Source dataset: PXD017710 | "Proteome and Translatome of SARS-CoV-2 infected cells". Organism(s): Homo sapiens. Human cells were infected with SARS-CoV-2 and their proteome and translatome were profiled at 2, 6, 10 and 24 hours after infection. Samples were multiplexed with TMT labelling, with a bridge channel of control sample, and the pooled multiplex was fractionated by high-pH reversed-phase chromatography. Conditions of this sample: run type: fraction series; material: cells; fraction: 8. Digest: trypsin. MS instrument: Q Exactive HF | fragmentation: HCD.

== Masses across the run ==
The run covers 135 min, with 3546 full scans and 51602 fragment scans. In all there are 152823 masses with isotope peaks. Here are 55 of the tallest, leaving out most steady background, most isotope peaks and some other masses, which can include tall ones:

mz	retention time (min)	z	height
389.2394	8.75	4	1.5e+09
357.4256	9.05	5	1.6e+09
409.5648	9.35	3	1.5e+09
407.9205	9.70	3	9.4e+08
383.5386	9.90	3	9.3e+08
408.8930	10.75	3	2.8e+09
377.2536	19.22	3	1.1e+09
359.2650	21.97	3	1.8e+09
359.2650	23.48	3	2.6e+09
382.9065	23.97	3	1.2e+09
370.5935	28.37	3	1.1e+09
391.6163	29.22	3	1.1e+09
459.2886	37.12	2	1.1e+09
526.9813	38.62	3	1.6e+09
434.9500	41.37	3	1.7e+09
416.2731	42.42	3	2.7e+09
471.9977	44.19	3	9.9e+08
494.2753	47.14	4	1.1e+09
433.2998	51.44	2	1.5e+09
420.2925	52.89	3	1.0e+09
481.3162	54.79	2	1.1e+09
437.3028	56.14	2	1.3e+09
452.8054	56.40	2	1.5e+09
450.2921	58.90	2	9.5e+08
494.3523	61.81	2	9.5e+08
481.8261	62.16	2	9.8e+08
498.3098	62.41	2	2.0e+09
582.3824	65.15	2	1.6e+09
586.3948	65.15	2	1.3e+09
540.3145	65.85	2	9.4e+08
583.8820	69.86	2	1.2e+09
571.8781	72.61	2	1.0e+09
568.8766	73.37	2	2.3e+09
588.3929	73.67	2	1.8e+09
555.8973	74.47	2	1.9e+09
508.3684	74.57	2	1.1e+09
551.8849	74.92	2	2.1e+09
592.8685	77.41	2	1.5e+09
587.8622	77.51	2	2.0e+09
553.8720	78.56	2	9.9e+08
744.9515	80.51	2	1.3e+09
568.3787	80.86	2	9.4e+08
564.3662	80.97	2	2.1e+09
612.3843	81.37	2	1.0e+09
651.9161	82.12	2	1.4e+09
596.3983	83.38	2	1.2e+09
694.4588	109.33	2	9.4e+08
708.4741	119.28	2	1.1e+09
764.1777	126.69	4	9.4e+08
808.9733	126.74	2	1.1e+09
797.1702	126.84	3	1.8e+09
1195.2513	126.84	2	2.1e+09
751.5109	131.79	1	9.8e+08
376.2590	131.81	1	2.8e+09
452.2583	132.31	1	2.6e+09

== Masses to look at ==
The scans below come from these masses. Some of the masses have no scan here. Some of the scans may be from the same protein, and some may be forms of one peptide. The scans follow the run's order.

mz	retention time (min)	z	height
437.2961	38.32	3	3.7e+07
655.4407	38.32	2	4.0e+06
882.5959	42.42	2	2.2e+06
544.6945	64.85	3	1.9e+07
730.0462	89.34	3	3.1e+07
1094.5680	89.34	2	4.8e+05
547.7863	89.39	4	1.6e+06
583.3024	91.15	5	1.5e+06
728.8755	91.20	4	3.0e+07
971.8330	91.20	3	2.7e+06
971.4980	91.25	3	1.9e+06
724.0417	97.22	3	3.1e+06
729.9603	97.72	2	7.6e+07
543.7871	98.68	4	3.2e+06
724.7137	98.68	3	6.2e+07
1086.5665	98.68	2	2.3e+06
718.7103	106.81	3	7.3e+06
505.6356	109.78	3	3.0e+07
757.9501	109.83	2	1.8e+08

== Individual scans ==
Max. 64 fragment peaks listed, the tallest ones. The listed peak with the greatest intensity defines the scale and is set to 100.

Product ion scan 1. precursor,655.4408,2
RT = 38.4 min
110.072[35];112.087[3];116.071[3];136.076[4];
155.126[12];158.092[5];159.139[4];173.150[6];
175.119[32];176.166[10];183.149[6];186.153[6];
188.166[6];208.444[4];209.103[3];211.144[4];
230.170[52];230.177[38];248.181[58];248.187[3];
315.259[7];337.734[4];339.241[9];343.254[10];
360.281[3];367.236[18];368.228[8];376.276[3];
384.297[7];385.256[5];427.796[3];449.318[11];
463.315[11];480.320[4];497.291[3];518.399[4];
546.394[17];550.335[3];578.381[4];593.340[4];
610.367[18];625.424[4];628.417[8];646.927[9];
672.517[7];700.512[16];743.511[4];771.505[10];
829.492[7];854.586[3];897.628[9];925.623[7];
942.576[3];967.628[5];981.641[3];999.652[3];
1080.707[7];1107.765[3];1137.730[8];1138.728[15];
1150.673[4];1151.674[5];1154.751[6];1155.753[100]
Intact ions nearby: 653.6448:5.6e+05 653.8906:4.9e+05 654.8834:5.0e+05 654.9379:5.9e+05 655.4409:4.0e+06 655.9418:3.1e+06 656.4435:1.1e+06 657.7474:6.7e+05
Putative peptide: (tmt)-LK(tmt)PGAPLR, probability 0.95
Protein: Filamin-A (FLNA, P21333)
Peak assignments: 230.170 -> intact tag | 175.119 -> y1 | 610.367 -> y6 | 700.512 -> b2 | 463.315 -> b5++ | 343.254 -> b1 | 646.927 -> parent-NH3++ | 897.628 -> a5 | 368.228 -> y3-NH3 | 315.259 -> a1 | 925.623 -> b5 | 672.517 -> a2 | 158.092 -> y1-NH3 | 385.256 -> y3 | 967.628 -> y7 | 593.340 -> y6-NH3 | 112.087 -> R-NH3 immonium | 427.796 -> b4++ | 854.586 -> b4

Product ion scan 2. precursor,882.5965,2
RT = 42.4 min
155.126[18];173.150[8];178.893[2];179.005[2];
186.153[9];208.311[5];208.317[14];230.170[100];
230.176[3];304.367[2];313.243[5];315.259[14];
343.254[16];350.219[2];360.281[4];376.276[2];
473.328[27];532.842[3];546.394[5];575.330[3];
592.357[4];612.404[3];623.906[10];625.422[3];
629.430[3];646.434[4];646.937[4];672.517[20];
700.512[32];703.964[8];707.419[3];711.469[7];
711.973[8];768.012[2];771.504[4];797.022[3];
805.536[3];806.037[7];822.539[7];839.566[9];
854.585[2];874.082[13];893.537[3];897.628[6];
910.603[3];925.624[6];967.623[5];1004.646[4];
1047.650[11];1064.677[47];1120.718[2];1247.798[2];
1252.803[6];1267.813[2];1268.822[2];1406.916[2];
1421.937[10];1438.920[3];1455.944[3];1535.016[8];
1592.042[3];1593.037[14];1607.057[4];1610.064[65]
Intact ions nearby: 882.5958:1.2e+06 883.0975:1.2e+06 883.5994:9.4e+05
Relative to scan 1, this peptide measures about 454.31 Da heavier. Shared peaks include that scan's b1, b2, b4 and b5. Shifted by that mass: scan 1's y1 to 629.430 (y3 here), y3 to 839.566 (y5 here), y6 to 1064.677 (y8 here), y7 to 1421.937 (y9 here).
Putative peptide: (tmt)-LK(tmt)PGAPLRPK(tmt), probability 0.99
Protein: Filamin-A (FLNA, P21333)
Peak assignments: 230.170 -> intact tag | 1064.677 -> y8 | 700.512 -> b2 | 473.328 -> y2 | 672.517 -> a2 | 343.254 -> b1 | 315.259 -> a1 | 874.082 -> parent-NH3++ | 1047.650 -> y8-NH3 | 1421.937 -> y9 | 839.566 -> y5 | 711.973 -> y9++ M+1 | 822.539 -> y5-NH3 | 711.469 -> y9++ | 925.624 -> b5 | 897.628 -> a5 | 967.623 -> y7 | 646.937 -> b8++ M+1 | 646.434 -> b8++ | 592.357 -> PGAPLR internal | 629.430 -> y3 | 612.404 -> y3-NH3 | 532.842 -> y8++ | 910.603 -> y6 | 854.585 -> b4 | 376.276 -> y1

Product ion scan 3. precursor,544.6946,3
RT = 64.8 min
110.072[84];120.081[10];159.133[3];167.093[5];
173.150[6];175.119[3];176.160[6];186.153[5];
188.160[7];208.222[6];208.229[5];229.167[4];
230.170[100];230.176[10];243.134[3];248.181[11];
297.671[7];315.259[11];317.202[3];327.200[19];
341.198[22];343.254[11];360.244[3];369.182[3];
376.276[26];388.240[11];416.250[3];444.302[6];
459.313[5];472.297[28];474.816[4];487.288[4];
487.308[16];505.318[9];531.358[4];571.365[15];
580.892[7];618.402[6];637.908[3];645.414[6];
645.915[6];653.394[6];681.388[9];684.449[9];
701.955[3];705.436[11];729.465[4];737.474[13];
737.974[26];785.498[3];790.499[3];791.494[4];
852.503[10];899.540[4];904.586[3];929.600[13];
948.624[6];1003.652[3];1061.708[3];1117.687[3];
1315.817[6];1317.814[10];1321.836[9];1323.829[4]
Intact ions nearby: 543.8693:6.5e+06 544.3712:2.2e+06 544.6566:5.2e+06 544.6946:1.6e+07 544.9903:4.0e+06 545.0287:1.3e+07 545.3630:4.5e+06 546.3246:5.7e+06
Putative peptide: (tmt)-LEVLSQK(tmt)K(tmt), probability 0.99
Protein: Filamin-A (FLNA, P21333)
Peak assignments: 230.170 -> intact tag | 472.297 -> b2 | 376.276 -> y1 | 571.365 -> b3 | 343.254 -> b1 | 315.259 -> a1 | 684.449 -> b4 | 580.892 -> y6++ | 645.915 -> y7++ M+1 | 948.624 -> y4 | 444.302 -> a2 | 645.414 -> y7++ | 531.358 -> y5++ | 474.816 -> y4++ | 899.540 -> b6 | 1061.708 -> y5

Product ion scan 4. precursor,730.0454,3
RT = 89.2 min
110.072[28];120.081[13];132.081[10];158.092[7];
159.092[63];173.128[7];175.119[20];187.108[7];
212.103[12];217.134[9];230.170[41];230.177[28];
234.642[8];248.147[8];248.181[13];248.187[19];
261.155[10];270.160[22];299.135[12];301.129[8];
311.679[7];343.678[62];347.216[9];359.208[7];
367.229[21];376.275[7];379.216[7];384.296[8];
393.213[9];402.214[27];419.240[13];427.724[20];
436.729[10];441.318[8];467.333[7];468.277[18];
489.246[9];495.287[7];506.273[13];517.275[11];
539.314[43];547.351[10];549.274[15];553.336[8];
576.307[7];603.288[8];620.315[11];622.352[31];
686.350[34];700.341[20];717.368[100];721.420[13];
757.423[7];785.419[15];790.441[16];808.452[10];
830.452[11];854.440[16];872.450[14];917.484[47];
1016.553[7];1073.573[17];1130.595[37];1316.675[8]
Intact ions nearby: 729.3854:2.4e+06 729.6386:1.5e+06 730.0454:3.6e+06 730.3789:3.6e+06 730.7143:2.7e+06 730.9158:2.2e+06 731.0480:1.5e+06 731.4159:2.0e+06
Putative peptide: (tmt)-HTAM(ox)VSWGGVSIPNSPFR, probability 0.99
Protein: Filamin-A (FLNA, P21333)
Peak assignments: 717.368 -> y6 | 159.092 -> W immonium | 343.678 -> b4++ | 917.484 -> y8 | 539.314 -> b3 | 230.170 -> intact tag | 1130.595 -> y11 | 686.350 -> b4 | 622.352 -> b4-CH4SO | 110.072 -> H immonium | 402.214 -> y3-NH3 | 270.160 -> b3++ | 367.229 -> b1 | 427.724 -> b6-H2O++ | 175.119 -> y1 | 700.341 -> y6-NH3 | 468.277 -> b2 | 1073.573 -> y10 | 854.440 -> b6-H2O | 549.274 -> b8-H2O++ | 785.419 -> b5 | 872.450 -> b6 | 506.273 -> y4 | 419.240 -> y3 | 721.420 -> b5-CH4SO | 120.081 -> F immonium | 212.103 -> PN internal | 299.135 -> PNS internal | 830.452 -> y7 | 620.315 -> y5 | 261.155 -> b3-H2O++ | 808.452 -> b6-CH4SO | 436.729 -> b6++ | 489.246 -> y4-NH3 | 393.213 -> b5++ | 1316.675 -> y12 | 301.129 -> WGG internal | 603.288 -> y5-NH3 | 234.642 -> b2++ | 757.423 -> a5 | 158.092 -> y1-NH3 | 187.108 -> VS internal | 1016.553 -> y9

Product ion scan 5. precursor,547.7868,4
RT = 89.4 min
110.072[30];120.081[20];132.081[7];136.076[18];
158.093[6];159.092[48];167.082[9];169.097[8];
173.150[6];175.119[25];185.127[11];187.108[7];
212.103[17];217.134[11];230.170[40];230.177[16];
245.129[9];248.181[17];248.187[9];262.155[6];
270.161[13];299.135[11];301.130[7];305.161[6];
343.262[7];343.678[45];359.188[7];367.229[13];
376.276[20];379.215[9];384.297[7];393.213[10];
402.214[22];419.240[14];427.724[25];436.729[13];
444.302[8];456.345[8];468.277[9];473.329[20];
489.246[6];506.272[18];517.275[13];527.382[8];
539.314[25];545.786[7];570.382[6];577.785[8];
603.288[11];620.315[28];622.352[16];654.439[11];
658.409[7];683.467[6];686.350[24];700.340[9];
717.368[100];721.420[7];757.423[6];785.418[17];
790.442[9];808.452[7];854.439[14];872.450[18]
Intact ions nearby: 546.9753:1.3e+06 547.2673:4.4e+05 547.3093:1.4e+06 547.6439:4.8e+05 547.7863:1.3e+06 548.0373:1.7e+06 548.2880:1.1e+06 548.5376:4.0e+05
The same neutral mass as scan 4, in a different charge state and at about the same time. The peaks in common include scan 4's b5++, b6, b6++, y1, y3, y4, y5 and y6.
Putative peptide: (tmt)-HTAM(ox)VSWGGVSIPNSPFR, probability 0.99
Protein: Filamin-A (FLNA, P21333)
Peak assignments: 717.368 -> y6 | 159.092 -> W immonium | 343.678 -> b4++ | 230.170 -> intact tag | 110.072 -> H immonium | 620.315 -> y5 | 539.314 -> b3 | 427.724 -> b6-H2O++ | 175.119 -> y1 | 686.350 -> b4 | 402.214 -> y3-NH3 | 120.081 -> F immonium | 506.272 -> y4 | 872.450 -> b6 | 785.418 -> b5 | 212.103 -> PN internal | 622.352 -> b4-CH4SO | 854.439 -> b6-H2O | 419.240 -> y3 | 367.229 -> b1 | 436.729 -> b6++ | 270.161 -> b3++ | 603.288 -> y5-NH3 | 299.135 -> PNS internal | 393.213 -> b5++ | 245.129 -> y4-NH3++ | 468.277 -> b2 | 700.340 -> y6-NH3 | 577.785 -> b9-H2O++ | 169.097 -> VS-H2O internal | 721.420 -> b5-CH4SO | 359.188 -> y6++ | 301.130 -> WGG internal | 187.108 -> VS internal | 808.452 -> b6-CH4SO | 489.246 -> y4-NH3 | 158.093 -> y1-NH3 | 305.161 -> y2-NH3 | 757.423 -> a5

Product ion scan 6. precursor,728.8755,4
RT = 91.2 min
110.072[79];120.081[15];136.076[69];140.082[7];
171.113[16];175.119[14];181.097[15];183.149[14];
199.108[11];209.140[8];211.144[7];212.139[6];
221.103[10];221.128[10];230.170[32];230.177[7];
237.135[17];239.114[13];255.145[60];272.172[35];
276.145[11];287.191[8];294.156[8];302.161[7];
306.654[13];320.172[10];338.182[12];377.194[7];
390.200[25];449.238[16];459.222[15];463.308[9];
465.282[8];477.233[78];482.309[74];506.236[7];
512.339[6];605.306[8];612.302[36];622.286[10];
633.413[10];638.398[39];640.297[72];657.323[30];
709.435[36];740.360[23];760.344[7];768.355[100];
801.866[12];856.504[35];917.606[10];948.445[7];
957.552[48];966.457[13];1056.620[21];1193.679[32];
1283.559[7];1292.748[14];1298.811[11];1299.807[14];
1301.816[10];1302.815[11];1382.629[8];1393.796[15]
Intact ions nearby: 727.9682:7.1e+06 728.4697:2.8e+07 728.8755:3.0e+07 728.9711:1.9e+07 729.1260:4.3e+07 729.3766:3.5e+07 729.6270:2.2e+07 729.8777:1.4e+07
Putative peptide: (tmt)-C(cam)SYQPTMEGVHTVHVTFAGVPIPR, probability 0.99
Protein: Filamin-A (FLNA, P21333)
Peak assignments: 768.355 -> b4 | 110.072 -> H immonium | 477.233 -> b2 | 482.309 -> y4 | 640.297 -> b3 | 136.076 -> Y immonium | 255.145 -> y2-NH3 | 957.552 -> y9 | 638.398 -> y6 | 612.302 -> a3 | 709.435 -> y7 | 272.172 -> y2 | 856.504 -> y8 | 1193.679 -> y11 | 230.170 -> intact tag | 390.200 -> b1 | 740.360 -> a4 | 1056.620 -> y10 | 237.135 -> VH internal | 171.113 -> PT-CO internal | 449.238 -> a2 | 1393.796 -> y13 | 459.222 -> b2-H2O | 120.081 -> F immonium | 181.097 -> PT-H2O internal | 175.119 -> y1 | 183.149 -> PI-CO internal | 1292.748 -> y12 | 239.114 -> HT internal | 966.457 -> b6 | 801.866 -> b12-H2O++ | 338.182 -> VHT internal | 199.108 -> PT internal | 320.172 -> VHT-H2O internal | 622.286 -> b3-H2O | 221.103 -> HT-H2O internal | 294.156 -> GVH internal | 209.140 -> VH-CO internal | 1382.629 -> b10 | 465.282 -> y4-NH3 | 948.445 -> b6-H2O | 760.344 -> b11++ | 1283.559 -> b9 | 211.144 -> PI internal

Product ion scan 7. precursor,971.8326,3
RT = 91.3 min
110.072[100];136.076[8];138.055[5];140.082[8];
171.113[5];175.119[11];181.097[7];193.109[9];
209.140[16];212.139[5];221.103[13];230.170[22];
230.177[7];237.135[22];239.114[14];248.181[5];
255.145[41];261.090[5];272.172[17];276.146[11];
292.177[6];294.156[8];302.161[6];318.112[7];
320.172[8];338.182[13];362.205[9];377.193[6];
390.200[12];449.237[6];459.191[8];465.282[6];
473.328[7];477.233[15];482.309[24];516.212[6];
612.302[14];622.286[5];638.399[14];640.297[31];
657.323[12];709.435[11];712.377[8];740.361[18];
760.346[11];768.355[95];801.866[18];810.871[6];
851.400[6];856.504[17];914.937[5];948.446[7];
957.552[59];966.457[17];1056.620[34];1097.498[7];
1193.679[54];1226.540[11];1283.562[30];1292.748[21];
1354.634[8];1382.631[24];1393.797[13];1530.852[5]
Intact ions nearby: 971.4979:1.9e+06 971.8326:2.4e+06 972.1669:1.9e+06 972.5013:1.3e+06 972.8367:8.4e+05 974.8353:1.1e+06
Putative peptide: (tmt)-C(cam)SYQPTMEGVHTVHVTFAGVPIPR at M+1, probability 0.99
Protein: Filamin-A (FLNA, P21333)
Peak assignments: 110.072 -> H immonium | 768.355 -> b4 | 957.552 -> y9 | 1193.679 -> y11 | 255.145 -> y2-NH3 | 1056.620 -> y10 | 640.297 -> b3 | 1283.562 -> b9 | 1382.631 -> b10 | 482.309 -> y4 | 230.170 -> intact tag | 237.135 -> VH internal | 1292.748 -> y12 | 801.866 -> b12-H2O++ | 740.361 -> a4 | 856.504 -> y8 | 272.172 -> y2 | 966.457 -> b6 | 209.140 -> VH-CO internal | 477.233 -> b2 | 638.399 -> y6 | 612.302 -> a3 | 239.114 -> HT internal | 1393.797 -> y13 | 221.103 -> HT-H2O internal | 338.182 -> VHT internal | 390.200 -> b1 | 709.435 -> y7 | 1226.540 -> b8 | 175.119 -> y1 | 760.346 -> b11++ | 362.205 -> a1 | 136.076 -> Y immonium | 320.172 -> VHT-H2O internal | 1354.634 -> a10 | 294.156 -> GVH internal | 459.191 -> PTME internal | 1097.498 -> b7 | 318.112 -> MEG internal | 948.446 -> b6-H2O | 516.212 -> PTMEG internal | 449.237 -> a2 | 465.282 -> y4-NH3 | 810.871 -> b12++ | 851.400 -> b13-H2O++ | 261.090 -> ME internal | 1530.852 -> y14 | 622.286 -> b3-H2O

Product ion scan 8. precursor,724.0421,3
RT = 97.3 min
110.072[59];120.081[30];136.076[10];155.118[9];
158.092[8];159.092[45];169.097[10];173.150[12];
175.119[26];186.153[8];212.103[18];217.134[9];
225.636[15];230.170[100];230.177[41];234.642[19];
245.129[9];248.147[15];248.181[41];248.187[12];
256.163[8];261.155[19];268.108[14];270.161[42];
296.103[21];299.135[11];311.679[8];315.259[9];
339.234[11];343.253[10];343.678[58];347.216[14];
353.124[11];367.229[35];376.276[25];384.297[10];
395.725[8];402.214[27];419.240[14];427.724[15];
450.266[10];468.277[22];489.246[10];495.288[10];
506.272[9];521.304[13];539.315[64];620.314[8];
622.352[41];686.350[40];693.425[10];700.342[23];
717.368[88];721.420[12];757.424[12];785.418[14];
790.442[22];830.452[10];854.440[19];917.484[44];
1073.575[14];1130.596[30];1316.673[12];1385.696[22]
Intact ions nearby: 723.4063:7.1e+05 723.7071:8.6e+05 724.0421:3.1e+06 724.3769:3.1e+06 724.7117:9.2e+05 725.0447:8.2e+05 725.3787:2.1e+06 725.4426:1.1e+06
Relative to scan 4, the neutral mass is about 18.01 Da lighter. Shared peaks include that scan's y4, y5, y6, y7, y8, y10, y11 and y12. Moved by the same mass, divided by the ion's charge: scan 4's b6 to 854.440, b6++ to 427.724.
Putative peptide: (tmt)-HTAM(ox)VS(-h2o)WGGVSIPNSPFR, probability 0.90
Protein: Filamin-A (FLNA, P21333)
Peak assignments: 230.170 -> intact tag | 717.368 -> y6 | 539.315 -> b3 | 110.072 -> H immonium | 343.678 -> b4++ | 159.092 -> W immonium | 917.484 -> y8 | 270.161 -> b3++ | 622.352 -> b4-CH4SO | 686.350 -> b4 | 367.229 -> b1 | 1130.596 -> y11 | 120.081 -> F immonium | 402.214 -> y3-NH3 | 175.119 -> y1 | 700.342 -> y6-NH3 | 1385.696 -> y13 | 468.277 -> b2 | 790.442 -> b6-CH4SO | 234.642 -> b2++ | 261.155 -> b3-H2O++ | 854.440 -> b6 | 212.103 -> PN internal | 427.724 -> b6++ | 225.636 -> b2-H2O++ | 419.240 -> y3 | 1073.575 -> y10 | 785.418 -> b5 | 521.304 -> b3-H2O | 757.424 -> a5 | 1316.673 -> y12 | 721.420 -> b5-CH4SO | 299.135 -> PNS internal | 339.234 -> a1 | 830.452 -> y7 | 450.266 -> b2-H2O | 489.246 -> y4-NH3 | 169.097 -> VS(-h2o) internal | 506.272 -> y4 | 245.129 -> y4-NH3++ | 620.314 -> y5 | 158.092 -> y1-NH3

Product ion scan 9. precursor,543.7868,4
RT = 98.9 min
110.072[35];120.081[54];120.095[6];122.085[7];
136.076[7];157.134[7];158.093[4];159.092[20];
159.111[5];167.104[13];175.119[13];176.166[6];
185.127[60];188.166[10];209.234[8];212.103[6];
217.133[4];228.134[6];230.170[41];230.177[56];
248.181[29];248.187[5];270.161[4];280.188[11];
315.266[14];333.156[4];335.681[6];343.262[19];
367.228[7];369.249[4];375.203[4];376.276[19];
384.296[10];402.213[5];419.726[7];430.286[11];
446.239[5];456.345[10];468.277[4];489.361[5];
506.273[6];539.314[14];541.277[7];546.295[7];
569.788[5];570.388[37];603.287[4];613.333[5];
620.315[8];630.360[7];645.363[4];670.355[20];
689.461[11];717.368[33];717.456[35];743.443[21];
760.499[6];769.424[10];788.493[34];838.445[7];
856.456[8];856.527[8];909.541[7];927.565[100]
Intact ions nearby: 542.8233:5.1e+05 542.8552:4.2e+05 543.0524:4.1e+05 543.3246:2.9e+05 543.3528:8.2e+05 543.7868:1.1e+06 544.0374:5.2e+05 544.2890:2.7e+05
Against scan 4, this peptide measures about 16.00 Da lighter. Recurring here: scan 4's b1, b2, b3, b3++, y1, y4, y5 and y6. Shifted by that mass, divided by the ion's charge: scan 4's b4 to 670.355, b4++ to 335.681, b5 to 769.424, b6 to 856.456.
Putative peptide: (tmt)-HTAMVSWGGVSIPNSPFR, probability 0.99
Protein: Filamin-A (FLNA, P21333)
Peak assignments: 120.081 -> F immonium | 230.170 -> intact tag | 110.072 -> H immonium | 717.368 -> y6 | 670.355 -> b4 | 159.092 -> W immonium | 539.314 -> b3 | 175.119 -> y1 | 769.424 -> b5 | 620.315 -> y5 | 856.456 -> b6 | 838.445 -> b6-H2O | 541.277 -> b8-H2O++ | 367.228 -> b1 | 419.726 -> b6-H2O++ | 506.273 -> y4 | 335.681 -> b4++ | 402.213 -> y3-NH3 | 569.788 -> b9-H2O++ | 270.161 -> b3++ | 603.287 -> y5-NH3 | 158.093 -> y1-NH3 | 468.277 -> b2

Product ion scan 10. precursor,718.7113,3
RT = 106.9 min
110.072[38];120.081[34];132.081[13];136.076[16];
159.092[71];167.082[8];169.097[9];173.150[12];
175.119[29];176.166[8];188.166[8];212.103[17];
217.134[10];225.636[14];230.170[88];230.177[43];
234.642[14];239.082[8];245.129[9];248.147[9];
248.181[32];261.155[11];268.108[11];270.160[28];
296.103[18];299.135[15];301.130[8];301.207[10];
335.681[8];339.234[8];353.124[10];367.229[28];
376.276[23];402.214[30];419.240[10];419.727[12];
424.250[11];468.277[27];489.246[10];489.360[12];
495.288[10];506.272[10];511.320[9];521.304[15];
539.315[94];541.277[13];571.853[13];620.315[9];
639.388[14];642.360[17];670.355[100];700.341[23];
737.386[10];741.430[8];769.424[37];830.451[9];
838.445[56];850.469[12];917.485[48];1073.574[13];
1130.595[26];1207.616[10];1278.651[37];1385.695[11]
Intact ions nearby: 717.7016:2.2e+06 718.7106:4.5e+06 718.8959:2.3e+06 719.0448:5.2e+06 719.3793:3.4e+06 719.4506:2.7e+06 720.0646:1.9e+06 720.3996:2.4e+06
Relative to scan 8, this peptide measures about 15.99 Da lighter. Recurring here: that scan's y3, y4, y5, y7, y8, y10, y11 and y13. Moved by the same mass, divided by the ion's charge: that scan's b4 to 670.355, b4++ to 335.681, b5 to 769.424, b6 to 838.445, b6++ to 419.727.
Putative peptide: (tmt)-HTAMVS(-h2o)WGGVSIPNSPFR, probability 0.90
Protein: Filamin-A (FLNA, P21333)
Peak assignments: 670.355 -> b4 | 539.315 -> b3 | 230.170 -> intact tag | 159.092 -> W immonium | 838.445 -> b6 | 917.485 -> y8 | 110.072 -> H immonium | 769.424 -> b5 | 120.081 -> F immonium | 402.214 -> y3-NH3 | 175.119 -> y1 | 367.229 -> b1 | 270.160 -> b3++ | 468.277 -> b2 | 1130.595 -> y11 | 700.341 -> y6-NH3 | 642.360 -> a4 | 212.103 -> PN internal | 521.304 -> b3-H2O | 299.135 -> PNS internal | 225.636 -> b2-H2O++ | 234.642 -> b2++ | 541.277 -> b8++ | 1073.574 -> y10 | 419.727 -> b6++ | 1385.695 -> y13 | 261.155 -> b3-H2O++ | 506.272 -> y4 | 419.240 -> y3 | 489.246 -> y4-NH3 | 245.129 -> y4-NH3++ | 620.315 -> y5 | 169.097 -> VS(-h2o) internal | 830.451 -> y7 | 511.320 -> a3 | 335.681 -> b4++ | 301.130 -> WGG internal | 339.234 -> a1 | 741.430 -> a5

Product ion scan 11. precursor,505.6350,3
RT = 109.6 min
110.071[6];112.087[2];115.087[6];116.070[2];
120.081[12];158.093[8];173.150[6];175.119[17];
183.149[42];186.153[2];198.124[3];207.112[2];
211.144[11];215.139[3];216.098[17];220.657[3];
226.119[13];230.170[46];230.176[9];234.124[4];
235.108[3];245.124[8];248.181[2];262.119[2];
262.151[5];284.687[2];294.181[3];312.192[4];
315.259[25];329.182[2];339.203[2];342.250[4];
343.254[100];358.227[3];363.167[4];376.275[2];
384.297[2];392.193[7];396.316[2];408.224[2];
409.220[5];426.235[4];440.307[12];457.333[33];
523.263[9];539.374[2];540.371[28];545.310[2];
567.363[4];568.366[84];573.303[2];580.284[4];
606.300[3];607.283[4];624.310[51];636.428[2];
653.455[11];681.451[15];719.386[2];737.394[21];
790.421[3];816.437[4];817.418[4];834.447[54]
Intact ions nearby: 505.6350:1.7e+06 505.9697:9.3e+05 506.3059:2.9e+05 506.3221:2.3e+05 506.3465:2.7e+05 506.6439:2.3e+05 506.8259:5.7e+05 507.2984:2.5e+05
Putative peptide: (tmt)-LPQLPITNFSR, probability 0.99
Protein: Filamin-A (FLNA, P21333)
Peak assignments: 343.254 -> b1 | 568.366 -> b3 | 834.447 -> y7 | 624.310 -> y5 | 230.170 -> intact tag | 183.149 -> LP-CO internal | 540.371 -> a3 | 315.259 -> a1 | 737.394 -> y6 | 175.119 -> y1 | 216.098 -> TN internal | 681.451 -> b4 | 226.119 -> PQ internal | 440.307 -> b2 | 120.081 -> F immonium | 653.455 -> a4 | 211.144 -> LP internal | 523.263 -> y4 | 245.124 -> y2-NH3 | 158.093 -> y1-NH3 | 392.193 -> y3-NH3 | 409.220 -> y3 | 262.151 -> y2 | 607.283 -> y5-NH3 | 312.192 -> PIT internal | 426.235 -> PITN internal | 363.167 -> TNF internal | 234.124 -> NF-CO internal | 816.437 -> y7-H2O | 817.418 -> y7-NH3 | 294.181 -> PIT-H2O internal | 215.139 -> IT internal | 606.300 -> y5-H2O | 235.108 -> FS internal | 198.124 -> PQ-CO internal | 339.203 -> PQL internal | 719.386 -> y6-H2O | 573.303 -> PITNF internal | 112.087 -> R-NH3 immonium | 262.119 -> NF internal | 329.182 -> ITN internal | 207.112 -> FS-CO internal

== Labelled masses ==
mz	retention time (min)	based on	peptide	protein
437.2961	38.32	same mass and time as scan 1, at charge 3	(tmt)-LK(tmt)PGAPLR	FLNA
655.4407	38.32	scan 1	(tmt)-LK(tmt)PGAPLR	FLNA
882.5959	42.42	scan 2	(tmt)-LK(tmt)PGAPLRPK(tmt)	FLNA
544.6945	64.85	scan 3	(tmt)-LEVLSQK(tmt)K(tmt)	FLNA
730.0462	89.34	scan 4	(tmt)-HTAM(ox)VSWGGVSIPNSPFR	FLNA
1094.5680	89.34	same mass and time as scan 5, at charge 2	(tmt)-HTAM(ox)VSWGGVSIPNSPFR	FLNA
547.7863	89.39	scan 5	(tmt)-HTAM(ox)VSWGGVSIPNSPFR	FLNA
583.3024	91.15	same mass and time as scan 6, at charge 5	(tmt)-C(cam)SYQPTMEGVHTVHVTFAGVPIPR	FLNA
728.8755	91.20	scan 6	(tmt)-C(cam)SYQPTMEGVHTVHVTFAGVPIPR	FLNA
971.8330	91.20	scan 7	(tmt)-C(cam)SYQPTMEGVHTVHVTFAGVPIPR at M+1	FLNA
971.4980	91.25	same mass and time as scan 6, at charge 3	(tmt)-C(cam)SYQPTMEGVHTVHVTFAGVPIPR	FLNA
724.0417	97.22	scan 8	(tmt)-HTAM(ox)VS(-h2o)WGGVSIPNSPFR	FLNA
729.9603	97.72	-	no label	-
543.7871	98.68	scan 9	(tmt)-HTAMVSWGGVSIPNSPFR	FLNA
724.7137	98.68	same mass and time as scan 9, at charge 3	(tmt)-HTAMVSWGGVSIPNSPFR	FLNA
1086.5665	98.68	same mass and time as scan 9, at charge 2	(tmt)-HTAMVSWGGVSIPNSPFR	FLNA
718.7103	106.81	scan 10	(tmt)-HTAMVS(-h2o)WGGVSIPNSPFR	FLNA
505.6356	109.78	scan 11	(tmt)-LPQLPITNFSR	FLNA
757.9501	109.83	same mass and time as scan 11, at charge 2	(tmt)-LPQLPITNFSR	FLNA

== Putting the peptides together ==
- Scans 1, 2, 3, 4, 5, 6, 7, 8, 9, 10 and 11: 6 peptides of Filamin-A (FLNA, P21333). These scans cover residues 81-88, 180-190, 269-278, 444-467 and 743-760 of its 2647 residues.